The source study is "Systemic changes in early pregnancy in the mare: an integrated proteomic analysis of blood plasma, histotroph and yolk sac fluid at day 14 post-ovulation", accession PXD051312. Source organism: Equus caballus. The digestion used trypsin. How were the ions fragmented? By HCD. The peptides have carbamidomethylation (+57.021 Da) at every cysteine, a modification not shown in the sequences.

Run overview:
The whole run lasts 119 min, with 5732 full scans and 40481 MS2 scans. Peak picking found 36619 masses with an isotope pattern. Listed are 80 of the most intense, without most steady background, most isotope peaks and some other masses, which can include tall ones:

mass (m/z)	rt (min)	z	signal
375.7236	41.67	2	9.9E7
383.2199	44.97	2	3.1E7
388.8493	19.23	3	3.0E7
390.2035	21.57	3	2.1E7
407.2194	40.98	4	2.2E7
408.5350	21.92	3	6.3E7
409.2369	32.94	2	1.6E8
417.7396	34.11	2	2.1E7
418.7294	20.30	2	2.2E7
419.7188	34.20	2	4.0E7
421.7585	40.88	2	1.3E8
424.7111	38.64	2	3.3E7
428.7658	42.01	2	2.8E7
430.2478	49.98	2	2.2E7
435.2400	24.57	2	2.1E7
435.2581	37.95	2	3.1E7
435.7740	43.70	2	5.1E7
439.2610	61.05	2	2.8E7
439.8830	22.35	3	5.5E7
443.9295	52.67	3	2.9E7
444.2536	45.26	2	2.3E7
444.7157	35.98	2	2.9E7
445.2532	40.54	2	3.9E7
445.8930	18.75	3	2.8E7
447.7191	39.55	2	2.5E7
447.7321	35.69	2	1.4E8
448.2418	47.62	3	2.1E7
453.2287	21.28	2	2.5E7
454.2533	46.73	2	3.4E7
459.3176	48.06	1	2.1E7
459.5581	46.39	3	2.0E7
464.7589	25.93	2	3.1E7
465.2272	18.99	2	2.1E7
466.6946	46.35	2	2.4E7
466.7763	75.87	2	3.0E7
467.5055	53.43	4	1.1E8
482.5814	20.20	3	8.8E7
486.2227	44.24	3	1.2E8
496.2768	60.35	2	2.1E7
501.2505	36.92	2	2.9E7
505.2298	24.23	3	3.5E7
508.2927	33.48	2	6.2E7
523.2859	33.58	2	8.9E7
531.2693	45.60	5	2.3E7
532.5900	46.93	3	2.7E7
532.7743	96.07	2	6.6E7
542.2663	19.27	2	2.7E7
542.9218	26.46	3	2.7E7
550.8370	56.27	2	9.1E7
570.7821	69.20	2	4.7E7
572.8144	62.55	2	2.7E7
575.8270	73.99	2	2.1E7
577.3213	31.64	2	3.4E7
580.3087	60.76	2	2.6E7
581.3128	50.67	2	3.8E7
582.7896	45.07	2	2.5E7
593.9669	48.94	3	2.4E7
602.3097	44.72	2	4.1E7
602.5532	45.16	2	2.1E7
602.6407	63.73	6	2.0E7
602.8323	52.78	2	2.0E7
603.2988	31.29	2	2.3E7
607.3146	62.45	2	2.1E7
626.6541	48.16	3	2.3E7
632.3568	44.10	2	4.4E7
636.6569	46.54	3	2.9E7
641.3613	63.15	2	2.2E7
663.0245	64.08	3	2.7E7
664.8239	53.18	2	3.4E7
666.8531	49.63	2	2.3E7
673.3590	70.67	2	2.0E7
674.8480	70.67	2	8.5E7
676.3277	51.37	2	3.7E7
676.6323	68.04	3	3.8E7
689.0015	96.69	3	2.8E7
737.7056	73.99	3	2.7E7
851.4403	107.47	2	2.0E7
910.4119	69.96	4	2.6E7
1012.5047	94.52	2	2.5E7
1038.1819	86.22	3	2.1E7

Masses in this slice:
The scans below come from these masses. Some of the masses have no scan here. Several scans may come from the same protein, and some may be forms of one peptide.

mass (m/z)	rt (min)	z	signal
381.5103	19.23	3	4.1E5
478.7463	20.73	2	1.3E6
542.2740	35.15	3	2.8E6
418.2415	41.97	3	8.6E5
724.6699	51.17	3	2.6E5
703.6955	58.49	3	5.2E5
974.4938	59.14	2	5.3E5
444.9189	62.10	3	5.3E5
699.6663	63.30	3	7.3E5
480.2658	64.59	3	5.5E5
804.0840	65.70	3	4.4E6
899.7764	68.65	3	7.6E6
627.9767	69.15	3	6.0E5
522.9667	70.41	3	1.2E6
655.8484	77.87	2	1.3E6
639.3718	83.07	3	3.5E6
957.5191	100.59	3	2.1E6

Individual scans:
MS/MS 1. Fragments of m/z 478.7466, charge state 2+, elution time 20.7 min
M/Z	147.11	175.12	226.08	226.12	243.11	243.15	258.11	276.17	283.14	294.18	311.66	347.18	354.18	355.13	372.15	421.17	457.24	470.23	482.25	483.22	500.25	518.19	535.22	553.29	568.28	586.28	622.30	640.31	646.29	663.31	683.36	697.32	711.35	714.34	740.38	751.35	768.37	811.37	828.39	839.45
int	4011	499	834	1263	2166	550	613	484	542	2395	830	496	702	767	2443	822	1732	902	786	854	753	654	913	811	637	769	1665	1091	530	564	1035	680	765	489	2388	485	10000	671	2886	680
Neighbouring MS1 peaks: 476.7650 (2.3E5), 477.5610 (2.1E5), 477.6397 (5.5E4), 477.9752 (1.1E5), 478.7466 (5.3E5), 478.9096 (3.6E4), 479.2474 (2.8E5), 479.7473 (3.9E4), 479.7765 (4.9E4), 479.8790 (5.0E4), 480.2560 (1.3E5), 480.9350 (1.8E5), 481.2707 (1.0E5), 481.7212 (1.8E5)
Possible peptides:
1) KNQEYFK	0.99
Peak annotations: [(147.11, "y1"), (226.12, "b2-NH3"), (243.11, "int. NQ"), (243.15, "b2"), (258.11, "int. QE"), (276.17, "y2-H2O"), (294.18, "y2"), (354.18, "b3-NH3"), (372.15, "int. NQE"), (421.17, "int. QEY"), (457.24, "y3"), (470.23, "prec-NH3++"), (483.22, "b4-NH3"), (500.25, "b4"), (535.22, "int. NQEY"), (568.28, "y4-H2O"), (586.28, "y4"), (646.29, "b5-NH3"), (663.31, "b5"), (697.32, "y5-NH3"), (714.34, "y5"), (828.39, "y6")]

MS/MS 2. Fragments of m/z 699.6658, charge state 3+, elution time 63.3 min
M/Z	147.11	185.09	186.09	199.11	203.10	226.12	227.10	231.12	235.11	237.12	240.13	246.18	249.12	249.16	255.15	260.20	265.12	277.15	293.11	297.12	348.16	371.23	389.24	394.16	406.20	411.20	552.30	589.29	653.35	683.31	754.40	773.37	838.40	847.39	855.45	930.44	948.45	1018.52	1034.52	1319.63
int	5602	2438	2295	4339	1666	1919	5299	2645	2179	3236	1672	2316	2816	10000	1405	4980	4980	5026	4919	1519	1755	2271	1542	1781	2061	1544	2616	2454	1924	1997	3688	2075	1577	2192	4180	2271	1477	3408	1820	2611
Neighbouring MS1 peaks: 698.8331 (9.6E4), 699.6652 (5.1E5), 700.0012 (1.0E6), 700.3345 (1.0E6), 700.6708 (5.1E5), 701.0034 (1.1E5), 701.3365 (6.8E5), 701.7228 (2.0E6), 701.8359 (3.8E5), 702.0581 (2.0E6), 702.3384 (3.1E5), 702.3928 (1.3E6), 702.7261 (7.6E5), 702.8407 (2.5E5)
Possible peptides:
1) KEEQGQFTMYTTTYELK	0.99
Peak annotations: [(147.11, "y1"), (185.09, "b3-H2O++"), (240.13, "b2-H2O"), (249.12, "b4-H2O++"), (260.20, "y2"), (371.23, "y3-H2O"), (389.24, "y3"), (394.16, "int. TYE"), (406.20, "int. YEL"), (552.30, "y4"), (653.35, "y5"), (754.40, "y6"), (847.39, "b7"), (855.45, "y7"), (930.44, "b8-H2O"), (948.45, "b8"), (1018.52, "y8")]

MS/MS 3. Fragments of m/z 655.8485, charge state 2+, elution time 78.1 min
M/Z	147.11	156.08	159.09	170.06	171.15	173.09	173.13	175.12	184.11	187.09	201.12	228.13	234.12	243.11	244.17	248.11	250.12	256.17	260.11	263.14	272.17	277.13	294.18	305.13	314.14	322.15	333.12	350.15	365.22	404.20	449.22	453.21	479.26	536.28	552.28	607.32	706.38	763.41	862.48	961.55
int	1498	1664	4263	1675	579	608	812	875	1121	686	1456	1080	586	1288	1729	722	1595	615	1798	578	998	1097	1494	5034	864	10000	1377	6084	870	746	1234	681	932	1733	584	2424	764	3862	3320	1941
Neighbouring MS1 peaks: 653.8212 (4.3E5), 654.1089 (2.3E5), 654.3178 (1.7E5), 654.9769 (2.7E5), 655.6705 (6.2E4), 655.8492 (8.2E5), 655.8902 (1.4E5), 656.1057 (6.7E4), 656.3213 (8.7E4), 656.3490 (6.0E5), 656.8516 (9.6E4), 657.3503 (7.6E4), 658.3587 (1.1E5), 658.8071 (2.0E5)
Possible peptides:
1) WYVVGVAGNAFK	0.99
Peak annotations: [(147.11, "y1"), (159.09, "imm W"), (228.13, "int. GVA"), (243.11, "int. AGN"), (256.17, "int. VVG"), (263.14, "int. YV"), (294.18, "y2"), (314.14, "int. AGNA"), (322.15, "a2"), (350.15, "b2"), (365.22, "y3"), (449.22, "b3"), (479.26, "y4"), (536.28, "y5"), (607.32, "y6"), (706.38, "y7"), (763.41, "y8"), (862.48, "y9"), (961.55, "y10")]

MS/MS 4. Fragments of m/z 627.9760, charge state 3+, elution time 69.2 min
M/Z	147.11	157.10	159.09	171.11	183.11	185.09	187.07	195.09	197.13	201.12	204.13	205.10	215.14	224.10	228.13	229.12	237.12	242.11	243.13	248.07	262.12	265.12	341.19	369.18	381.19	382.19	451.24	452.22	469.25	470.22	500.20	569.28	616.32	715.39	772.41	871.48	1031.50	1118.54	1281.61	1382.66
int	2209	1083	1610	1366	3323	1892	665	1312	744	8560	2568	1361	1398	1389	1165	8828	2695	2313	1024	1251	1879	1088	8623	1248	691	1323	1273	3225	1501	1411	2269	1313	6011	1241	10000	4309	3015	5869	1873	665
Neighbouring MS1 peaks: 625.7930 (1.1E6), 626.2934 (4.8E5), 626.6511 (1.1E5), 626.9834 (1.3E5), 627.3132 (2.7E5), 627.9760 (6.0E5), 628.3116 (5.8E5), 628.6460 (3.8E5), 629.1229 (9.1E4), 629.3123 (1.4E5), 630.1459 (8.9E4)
Possible peptides:
1) IDLGTTYSCVGVFQHGK	0.99
Peak annotations: [(147.11, "y1"), (157.10, "int. VG"), (171.11, "int. LG"), (195.09, "int. HG"), (201.12, "a2"), (204.13, "y2"), (229.12, "b2"), (237.12, "int. TY-CO"), (248.07, "int. SC"), (265.12, "int. TY"), (341.19, "y3"), (451.24, "y4-H2O"), (452.22, "y4-NH3"), (469.25, "y4"), (616.32, "y5"), (715.39, "y6"), (772.41, "y7"), (871.48, "y8"), (1031.50, "y9"), (1118.54, "y10"), (1281.61, "y11"), (1382.66, "y12")]

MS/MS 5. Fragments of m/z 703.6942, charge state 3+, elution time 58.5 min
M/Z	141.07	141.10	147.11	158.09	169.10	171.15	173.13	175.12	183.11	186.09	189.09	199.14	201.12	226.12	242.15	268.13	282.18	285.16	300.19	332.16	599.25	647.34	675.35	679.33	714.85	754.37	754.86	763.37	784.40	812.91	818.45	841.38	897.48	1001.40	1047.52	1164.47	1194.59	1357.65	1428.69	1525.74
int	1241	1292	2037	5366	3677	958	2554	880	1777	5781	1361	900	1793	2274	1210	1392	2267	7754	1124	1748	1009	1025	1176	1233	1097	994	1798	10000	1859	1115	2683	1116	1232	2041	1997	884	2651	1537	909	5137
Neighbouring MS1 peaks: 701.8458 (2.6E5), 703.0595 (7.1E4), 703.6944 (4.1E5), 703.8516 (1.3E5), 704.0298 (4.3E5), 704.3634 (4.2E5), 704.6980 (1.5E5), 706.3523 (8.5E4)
Possible peptides:
1) NAVVTVPAYFNDSQRQATK	0.99
Peak annotations: [(141.10, "int. PA-CO"), (147.11, "y1"), (158.09, "a2"), (169.10, "int. PA"), (171.15, "int. VV-CO"), (173.13, "int. VT-CO"), (183.11, "int. VT-H2O"), (186.09, "b2"), (199.14, "int. VV"), (201.12, "int. VT"), (268.13, "b3-NH3"), (282.18, "int. VVT-H2O"), (285.16, "b3"), (300.19, "int. VVT"), (332.16, "int. PAY"), (679.33, "y11++"), (714.85, "y12++"), (754.37, "y13-H2O++"), (754.86, "y13-NH3++"), (763.37, "y13++"), (812.91, "y14++"), (818.45, "y7"), (897.48, "b9-H2O"), (1047.52, "y9"), (1194.59, "y10"), (1357.65, "y11"), (1428.69, "y12"), (1525.74, "y13")]

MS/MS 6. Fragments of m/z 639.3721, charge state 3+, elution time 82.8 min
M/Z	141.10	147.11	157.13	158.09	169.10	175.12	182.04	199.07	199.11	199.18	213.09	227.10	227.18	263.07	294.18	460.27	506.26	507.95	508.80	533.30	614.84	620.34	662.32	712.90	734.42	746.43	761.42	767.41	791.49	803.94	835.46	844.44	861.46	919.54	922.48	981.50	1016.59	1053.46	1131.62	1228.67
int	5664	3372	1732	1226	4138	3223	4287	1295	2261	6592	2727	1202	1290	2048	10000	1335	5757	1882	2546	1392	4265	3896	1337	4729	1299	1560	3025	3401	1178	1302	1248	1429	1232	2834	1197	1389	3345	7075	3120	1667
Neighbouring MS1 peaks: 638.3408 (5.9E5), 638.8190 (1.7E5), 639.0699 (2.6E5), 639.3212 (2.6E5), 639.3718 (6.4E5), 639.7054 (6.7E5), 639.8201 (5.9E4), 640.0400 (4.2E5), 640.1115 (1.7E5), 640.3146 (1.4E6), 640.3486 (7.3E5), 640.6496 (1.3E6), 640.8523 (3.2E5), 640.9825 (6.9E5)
Possible peptides:
1) LIPAPPLDRVPLQPDFK	0.90
Peak annotations: [(147.11, "y1"), (199.18, "a2"), (227.18, "b2"), (294.18, "y2"), (506.26, "y4"), (712.90, "y12++"), (761.42, "y13++")]
Likely also present: RFQETFEDVFSASSLR (3+, m/z 640.31): y1 175.12, y5 533.30, y6 620.34, b5 662.32, y7 767.41, y9 981.50, b8 1053.46

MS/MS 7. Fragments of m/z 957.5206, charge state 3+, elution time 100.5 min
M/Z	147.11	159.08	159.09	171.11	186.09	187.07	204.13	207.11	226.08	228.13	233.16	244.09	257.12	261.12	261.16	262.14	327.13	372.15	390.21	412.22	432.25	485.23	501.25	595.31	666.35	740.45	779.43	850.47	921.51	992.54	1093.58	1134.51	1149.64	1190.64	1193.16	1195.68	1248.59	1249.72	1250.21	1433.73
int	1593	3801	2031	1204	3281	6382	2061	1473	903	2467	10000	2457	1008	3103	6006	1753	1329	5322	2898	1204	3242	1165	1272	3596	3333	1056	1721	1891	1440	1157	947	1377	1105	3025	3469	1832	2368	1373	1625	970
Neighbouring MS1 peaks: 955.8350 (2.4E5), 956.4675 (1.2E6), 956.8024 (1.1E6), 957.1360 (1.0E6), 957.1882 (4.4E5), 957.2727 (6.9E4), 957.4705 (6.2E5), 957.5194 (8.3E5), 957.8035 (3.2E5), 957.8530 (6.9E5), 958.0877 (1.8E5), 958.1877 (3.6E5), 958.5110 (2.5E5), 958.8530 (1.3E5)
Possible peptides:
1) DAGQISGLNVLRVINEPTAAALAYGLDK via the M+1 peak	0.90
Peak annotations: [(147.11, "y1"), (159.08, "a2"), (171.11, "int. GL"), (186.09, "int. GQ"), (187.07, "b2"), (226.08, "b3-H2O"), (228.13, "int. LN"), (244.09, "b3"), (257.12, "int. AGQ"), (262.14, "y2"), (372.15, "b4"), (412.22, "int. PTAAA"), (432.25, "y4"), (485.23, "b5"), (595.31, "y5"), (666.35, "y6"), (779.43, "y7"), (850.47, "y8"), (921.51, "y9"), (992.54, "y10"), (1093.58, "y11"), (1149.64, "y22++"), (1190.64, "y12"), (1193.16, "y23++"), (1433.73, "y14")]

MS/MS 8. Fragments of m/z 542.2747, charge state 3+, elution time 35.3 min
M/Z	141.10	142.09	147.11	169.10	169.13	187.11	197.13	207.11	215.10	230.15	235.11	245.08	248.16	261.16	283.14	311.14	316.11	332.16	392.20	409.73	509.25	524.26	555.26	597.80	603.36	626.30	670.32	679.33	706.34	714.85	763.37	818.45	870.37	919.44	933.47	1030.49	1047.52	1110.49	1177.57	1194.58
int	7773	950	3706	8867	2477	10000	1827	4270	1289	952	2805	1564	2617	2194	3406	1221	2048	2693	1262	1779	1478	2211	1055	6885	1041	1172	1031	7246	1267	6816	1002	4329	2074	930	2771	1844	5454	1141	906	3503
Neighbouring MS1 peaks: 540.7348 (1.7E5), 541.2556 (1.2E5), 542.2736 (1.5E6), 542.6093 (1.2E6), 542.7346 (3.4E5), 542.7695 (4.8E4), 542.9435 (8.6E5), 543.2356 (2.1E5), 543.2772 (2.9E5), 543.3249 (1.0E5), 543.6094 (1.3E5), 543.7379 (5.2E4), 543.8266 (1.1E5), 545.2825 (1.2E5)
Compared with scan 5, the neutral mass is about 484.26 Da lighter. The peaks in common include scan 5's y1, y7, y9, y10, y11++, y12++ and y13++.
Possible peptides:
1) VPAYFNDSQRQATK	0.99
Peak annotations: [(141.10, "int. PA-CO"), (147.11, "y1"), (169.10, "int. PA"), (169.13, "a2"), (197.13, "b2"), (207.11, "int. AY-CO"), (230.15, "y2-H2O"), (235.11, "int. AY"), (248.16, "y2"), (283.14, "int. YF-CO"), (311.14, "int. YF"), (332.16, "int. PAY"), (409.73, "y7++"), (509.25, "y13+++"), (524.26, "y9++"), (597.80, "y10++"), (603.36, "y5"), (670.32, "y11-H2O++"), (679.33, "y11++"), (706.34, "y12-NH3++"), (714.85, "y12++"), (763.37, "y13++"), (818.45, "y7"), (933.47, "y8"), (1030.49, "y9-NH3"), (1047.52, "y9"), (1177.57, "y10-NH3"), (1194.58, "y10")]

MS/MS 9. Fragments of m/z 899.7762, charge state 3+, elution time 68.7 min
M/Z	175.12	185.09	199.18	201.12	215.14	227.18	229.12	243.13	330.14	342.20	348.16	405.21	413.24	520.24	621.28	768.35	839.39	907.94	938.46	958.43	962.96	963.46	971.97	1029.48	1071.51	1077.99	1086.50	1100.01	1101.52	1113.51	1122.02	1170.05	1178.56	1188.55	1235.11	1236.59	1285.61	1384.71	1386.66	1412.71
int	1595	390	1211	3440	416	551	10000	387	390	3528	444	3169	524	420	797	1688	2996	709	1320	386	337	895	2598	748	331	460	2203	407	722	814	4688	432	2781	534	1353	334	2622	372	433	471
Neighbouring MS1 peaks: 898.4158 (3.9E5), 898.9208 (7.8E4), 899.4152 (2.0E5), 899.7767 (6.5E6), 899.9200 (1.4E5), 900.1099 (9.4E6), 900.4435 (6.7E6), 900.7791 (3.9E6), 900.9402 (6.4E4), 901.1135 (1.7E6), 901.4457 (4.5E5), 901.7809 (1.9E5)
Possible peptides:
1) VEIIANDQGNRTTPSYVAFTDTER	0.75
2) VEILANDQGNRTTPSYVAFTDTER	0.25
The I/L forms fit the peaks equally well.
Peak annotations (first sequence): [(175.12, "y1"), (185.09, "int. PS"), (199.18, "int. II-CO"), (201.12, "a2"), (215.14, "int. EI-CO"), (227.18, "int. II"), (229.12, "b2"), (243.13, "int. EI"), (330.14, "int. PSY-H2O"), (342.20, "b3"), (348.16, "int. PSY"), (405.21, "y3"), (520.24, "y4"), (621.28, "y5"), (768.35, "y6"), (839.39, "y7"), (907.94, "y16++"), (938.46, "y8"), (962.96, "y17-H2O++"), (963.46, "y17-NH3++"), (971.97, "y17++"), (1029.48, "y18++"), (1077.99, "y19-NH3++"), (1086.50, "y19++"), (1101.52, "y9"), (1113.51, "y20-NH3++"), (1122.02, "y20++"), (1170.05, "y21-NH3++"), (1178.56, "y21++"), (1188.55, "y10"), (1235.11, "y22++"), (1285.61, "y11"), (1384.71, "a13"), (1386.66, "y12"), (1412.71, "b13")]

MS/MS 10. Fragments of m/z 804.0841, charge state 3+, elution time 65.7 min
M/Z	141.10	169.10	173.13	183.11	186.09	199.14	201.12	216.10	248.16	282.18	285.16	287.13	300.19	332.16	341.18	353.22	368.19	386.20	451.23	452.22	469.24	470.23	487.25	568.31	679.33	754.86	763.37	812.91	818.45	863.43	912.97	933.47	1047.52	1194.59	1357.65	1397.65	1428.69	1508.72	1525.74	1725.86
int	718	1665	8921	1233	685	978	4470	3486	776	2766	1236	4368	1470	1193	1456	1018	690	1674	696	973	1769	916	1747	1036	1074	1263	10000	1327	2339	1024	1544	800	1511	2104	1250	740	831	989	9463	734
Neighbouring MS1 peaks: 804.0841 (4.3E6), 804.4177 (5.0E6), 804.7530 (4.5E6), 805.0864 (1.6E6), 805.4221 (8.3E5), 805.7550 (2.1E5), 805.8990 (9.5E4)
Against scan 5, this peptide measures about 301.17 Da heavier. Recurring here: that scan's y9, y10, y11, y11++, y12, y13, y13++ and y14++. Shifted by that mass: that scan's b2 to 487.25 (b5 here).
Possible peptides:
1) TVTNAVVTVPAYFNDSQRQATK	0.99
Peak annotations: [(141.10, "int. PA-CO"), (169.10, "int. PA"), (173.13, "a2"), (183.11, "b2-H2O"), (186.09, "int. NA"), (199.14, "int. VV"), (201.12, "b2"), (216.10, "int. TN"), (248.16, "y2"), (282.18, "int. VVT-H2O"), (285.16, "int. NAV"), (287.13, "int. TNA"), (300.19, "int. VVT"), (332.16, "int. PAY"), (386.20, "int. VTNA"), (469.24, "b5-H2O"), (470.23, "b5-NH3"), (487.25, "b5"), (568.31, "b6-H2O"), (679.33, "y11++"), (754.86, "y13-NH3++"), (763.37, "y13++"), (812.91, "y14++"), (818.45, "y7"), (863.43, "y15++"), (912.97, "y16++"), (933.47, "y8"), (1047.52, "y9"), (1194.59, "y10"), (1357.65, "y11"), (1428.69, "y12"), (1508.72, "y13-NH3"), (1525.74, "y13"), (1725.86, "y15")]

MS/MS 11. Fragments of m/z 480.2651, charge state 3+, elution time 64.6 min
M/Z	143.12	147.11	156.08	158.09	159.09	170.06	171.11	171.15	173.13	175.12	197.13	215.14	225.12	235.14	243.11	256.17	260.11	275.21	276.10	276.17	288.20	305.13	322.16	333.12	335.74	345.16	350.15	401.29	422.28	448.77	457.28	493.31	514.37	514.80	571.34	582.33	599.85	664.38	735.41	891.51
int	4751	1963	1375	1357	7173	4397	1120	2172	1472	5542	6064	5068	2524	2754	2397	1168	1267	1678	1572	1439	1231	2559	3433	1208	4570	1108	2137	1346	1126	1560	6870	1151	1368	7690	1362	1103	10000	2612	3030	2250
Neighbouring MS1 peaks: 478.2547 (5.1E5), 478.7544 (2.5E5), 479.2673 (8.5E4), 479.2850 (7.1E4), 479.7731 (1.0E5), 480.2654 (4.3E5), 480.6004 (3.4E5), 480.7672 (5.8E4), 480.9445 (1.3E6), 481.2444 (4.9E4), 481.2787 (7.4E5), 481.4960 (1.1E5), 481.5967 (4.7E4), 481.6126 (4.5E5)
Compared with scan 3, this peptide measures about 128.09 Da heavier. Recurring here: scan 3's b2 and y1. Shifted by that mass: scan 3's y2 to 422.28 (y3 here), y3 to 493.31 (y4 here), y5 to 664.38 (y6 here), y6 to 735.41 (y7 here), y8 to 891.51 (y9 here).
Possible peptides:
1) WYVVGVAGNAFKK	0.99
Peak annotations: [(147.11, "y1"), (159.09, "imm W"), (243.11, "int. AGN"), (256.17, "int. VVG"), (275.21, "y2"), (322.16, "a2"), (350.15, "b2"), (422.28, "y3"), (493.31, "y4"), (664.38, "y6"), (735.41, "y7"), (891.51, "y9")]

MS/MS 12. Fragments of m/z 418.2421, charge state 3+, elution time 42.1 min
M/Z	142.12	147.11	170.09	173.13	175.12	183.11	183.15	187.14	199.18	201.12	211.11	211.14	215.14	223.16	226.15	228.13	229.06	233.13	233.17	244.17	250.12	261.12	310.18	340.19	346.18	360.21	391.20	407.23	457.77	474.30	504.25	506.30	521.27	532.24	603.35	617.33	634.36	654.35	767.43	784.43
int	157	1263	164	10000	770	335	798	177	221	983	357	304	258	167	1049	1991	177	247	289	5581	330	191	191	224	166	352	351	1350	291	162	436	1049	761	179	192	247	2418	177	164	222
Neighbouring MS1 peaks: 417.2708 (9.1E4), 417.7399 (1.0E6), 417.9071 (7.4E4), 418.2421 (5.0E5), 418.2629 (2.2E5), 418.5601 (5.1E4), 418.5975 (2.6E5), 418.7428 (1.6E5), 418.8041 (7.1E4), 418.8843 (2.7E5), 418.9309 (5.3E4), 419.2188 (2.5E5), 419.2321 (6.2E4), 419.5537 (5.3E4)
Possible peptides:
1) RRLSVEIHDK	0.60
2) something unlisted	0.40
Peak annotations: [(147.11, "y1")]

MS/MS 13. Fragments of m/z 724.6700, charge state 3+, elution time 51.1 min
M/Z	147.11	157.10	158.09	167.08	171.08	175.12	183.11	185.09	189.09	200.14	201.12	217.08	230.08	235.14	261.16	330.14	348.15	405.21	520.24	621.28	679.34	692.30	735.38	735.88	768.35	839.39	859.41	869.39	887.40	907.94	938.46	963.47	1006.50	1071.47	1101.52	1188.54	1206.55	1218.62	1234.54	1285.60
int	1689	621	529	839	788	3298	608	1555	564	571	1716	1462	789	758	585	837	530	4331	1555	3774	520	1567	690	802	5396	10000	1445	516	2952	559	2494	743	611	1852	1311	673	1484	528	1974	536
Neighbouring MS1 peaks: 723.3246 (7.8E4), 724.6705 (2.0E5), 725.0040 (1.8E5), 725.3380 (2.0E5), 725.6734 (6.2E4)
Possible peptides:
1) NDQGNRTTPSYVAFTDTER	0.99
Peak annotations: [(157.10, "int. PS-CO"), (158.09, "y1-NH3"), (167.08, "int. PS-H2O"), (175.12, "y1"), (185.09, "int. PS"), (189.09, "int. TD-CO"), (217.08, "int. TD"), (230.08, "b2"), (330.14, "a3"), (348.15, "int. PSY"), (405.21, "y3"), (520.24, "y4"), (621.28, "y5"), (768.35, "y6"), (839.39, "y7"), (869.39, "b8-H2O"), (887.40, "b8"), (907.94, "y16++"), (938.46, "y8"), (1071.47, "b10"), (1101.52, "y9"), (1188.54, "y10"), (1206.55, "a11"), (1234.54, "b11"), (1285.60, "y11")]

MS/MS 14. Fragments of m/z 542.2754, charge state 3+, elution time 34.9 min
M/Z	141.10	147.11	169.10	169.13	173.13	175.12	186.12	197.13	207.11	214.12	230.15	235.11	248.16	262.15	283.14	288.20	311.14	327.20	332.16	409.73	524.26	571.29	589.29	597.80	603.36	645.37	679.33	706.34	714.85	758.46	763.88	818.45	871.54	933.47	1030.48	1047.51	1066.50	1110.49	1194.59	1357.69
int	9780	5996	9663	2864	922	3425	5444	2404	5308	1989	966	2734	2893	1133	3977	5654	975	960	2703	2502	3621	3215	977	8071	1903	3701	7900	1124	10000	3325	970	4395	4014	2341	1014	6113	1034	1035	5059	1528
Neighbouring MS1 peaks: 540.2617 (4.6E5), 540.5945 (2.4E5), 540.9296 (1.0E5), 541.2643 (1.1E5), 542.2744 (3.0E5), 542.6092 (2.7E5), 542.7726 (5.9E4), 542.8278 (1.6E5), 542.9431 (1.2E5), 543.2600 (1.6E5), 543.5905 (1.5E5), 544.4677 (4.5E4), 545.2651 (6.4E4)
Same precursor as scan 8 and at about the same time. The peaks in common include scan 8's y7++, y8, y9, y9++, y10, y10++, y11++ and y12++.
Possible peptides:
1) VPAYFNDSQRQATK	0.99
Peak annotations: [(141.10, "int. PA-CO"), (147.11, "y1"), (169.10, "int. PA"), (169.13, "a2"), (197.13, "b2"), (207.11, "int. AY-CO"), (230.15, "y2-H2O"), (235.11, "int. AY"), (248.16, "y2"), (283.14, "int. YF-CO"), (311.14, "int. YF"), (332.16, "int. PAY"), (409.73, "y7++"), (524.26, "y9++"), (589.29, "y10-NH3++"), (597.80, "y10++"), (603.36, "y5"), (679.33, "y11++"), (706.34, "y12-NH3++"), (714.85, "y12++"), (818.45, "y7"), (933.47, "y8"), (1047.51, "y9"), (1194.59, "y10")]

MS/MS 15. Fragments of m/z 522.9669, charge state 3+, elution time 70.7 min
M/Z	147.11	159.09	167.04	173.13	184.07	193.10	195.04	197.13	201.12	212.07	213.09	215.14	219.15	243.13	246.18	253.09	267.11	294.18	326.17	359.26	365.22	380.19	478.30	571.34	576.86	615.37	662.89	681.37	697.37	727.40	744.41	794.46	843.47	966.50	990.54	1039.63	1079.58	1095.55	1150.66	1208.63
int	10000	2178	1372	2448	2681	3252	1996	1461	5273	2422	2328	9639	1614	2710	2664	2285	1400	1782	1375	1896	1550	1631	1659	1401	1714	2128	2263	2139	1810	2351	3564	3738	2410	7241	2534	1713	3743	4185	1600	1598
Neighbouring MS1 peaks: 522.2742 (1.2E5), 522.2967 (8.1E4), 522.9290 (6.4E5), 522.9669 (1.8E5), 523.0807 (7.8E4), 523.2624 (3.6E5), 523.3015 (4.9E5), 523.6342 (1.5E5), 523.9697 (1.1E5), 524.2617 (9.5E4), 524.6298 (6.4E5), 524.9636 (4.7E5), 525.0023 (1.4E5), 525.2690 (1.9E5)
Possible peptides:
1) LEGDIAQRLPDLVK	0.99
Peak annotations: [(147.11, "y1"), (215.14, "a2"), (243.13, "b2"), (246.18, "y2"), (326.17, "int. LPD"), (359.26, "y3"), (571.34, "y5"), (576.86, "y10++"), (662.89, "y12++"), (727.40, "y13++"), (1039.63, "y9"), (1208.63, "b11")]

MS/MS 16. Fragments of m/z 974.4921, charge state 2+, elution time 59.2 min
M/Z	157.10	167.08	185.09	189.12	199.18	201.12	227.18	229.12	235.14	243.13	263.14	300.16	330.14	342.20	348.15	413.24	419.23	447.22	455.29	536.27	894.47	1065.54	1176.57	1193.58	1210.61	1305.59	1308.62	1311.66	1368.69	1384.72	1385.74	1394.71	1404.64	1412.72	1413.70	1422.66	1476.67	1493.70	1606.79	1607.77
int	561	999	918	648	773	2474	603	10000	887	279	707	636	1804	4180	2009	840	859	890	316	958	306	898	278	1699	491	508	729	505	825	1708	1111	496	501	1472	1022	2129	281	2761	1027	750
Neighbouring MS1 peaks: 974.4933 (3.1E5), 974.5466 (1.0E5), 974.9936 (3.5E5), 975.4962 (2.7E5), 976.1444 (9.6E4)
Possible peptides:
1) VEIIANDQGNRTTPSYVA	0.85
2) VEILANDQGNRTTPSYVA	0.10
The I/L forms fit the peaks equally well.
Peak annotations (first sequence): [(157.10, "int. PS-CO"), (167.08, "int. PS-H2O"), (185.09, "int. PS"), (189.12, "y2"), (199.18, "int. II-CO"), (201.12, "a2"), (227.18, "int. II"), (229.12, "b2"), (235.14, "int. YV-CO"), (243.13, "int. EI"), (263.14, "int. YV"), (300.16, "int. TTP"), (330.14, "int. PSY-H2O"), (342.20, "b3"), (348.15, "int. PSY"), (447.22, "int. PSYV"), (455.29, "b4"), (536.27, "y5"), (894.47, "y8"), (1065.54, "y10"), (1176.57, "y11-NH3"), (1193.58, "y11"), (1210.61, "b11"), (1308.62, "y12"), (1311.66, "b12"), (1384.72, "a13"), (1394.71, "b13-H2O"), (1404.64, "y13-H2O"), (1412.72, "b13"), (1422.66, "y13"), (1476.67, "y14-NH3"), (1493.70, "y14"), (1606.79, "y15")]

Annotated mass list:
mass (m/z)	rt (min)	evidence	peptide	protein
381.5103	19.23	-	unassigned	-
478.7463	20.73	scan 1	KNQEYFK	LCN2
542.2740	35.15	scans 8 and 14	VPAYFNDSQRQATK	HSPA8
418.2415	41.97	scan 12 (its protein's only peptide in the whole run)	RRLSVEIHDK (uncertain)	KCNK10, if the peptide is right (rests on one peptide)
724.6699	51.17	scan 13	NDQGNRTTPSYVAFTDTER	HSPA8
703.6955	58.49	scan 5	NAVVTVPAYFNDSQRQATK	HSPA8
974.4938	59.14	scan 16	VEIIANDQGNRTTPSYVA	HSPA8
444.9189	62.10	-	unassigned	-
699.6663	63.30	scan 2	KEEQGQFTMYTTTYELK	LCN2
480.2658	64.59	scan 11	WYVVGVAGNAFKK	LCN2
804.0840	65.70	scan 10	TVTNAVVTVPAYFNDSQRQATK	HSPA8
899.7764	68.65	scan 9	VEIIANDQGNRTTPSYVAFTDTER (I or L uncertain)	HSPA8
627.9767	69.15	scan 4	IDLGTTYSCVGVFQHGK	HSPA8
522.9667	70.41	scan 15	LEGDIAQRLPDLVK	DNASE2
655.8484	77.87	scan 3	WYVVGVAGNAFK	LCN2
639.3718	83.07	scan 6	LIPAPPLDRVPLQPDFK	LCN2
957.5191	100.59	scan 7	DAGQISGLNVLRVINEPTAAALAYGLDK via the M+1 peak	HSPA9

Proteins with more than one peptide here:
- Scans 1, 2, 3, 6 and 11: 5 peptides of Lipocalin 2 (LCN2, A0A9L0SLH9). These scans cover residues 135-151, 159-187 and 256-262 of its 307 residues.
- Scans 4, 5, 8, 9, 10, 13, 14 and 16: 7 peptides of Heat shock cognate 71 kDa protein (HSPA8, A2Q0Z1). These scans cover residues 9-49 and 138-159 of its 646 residues.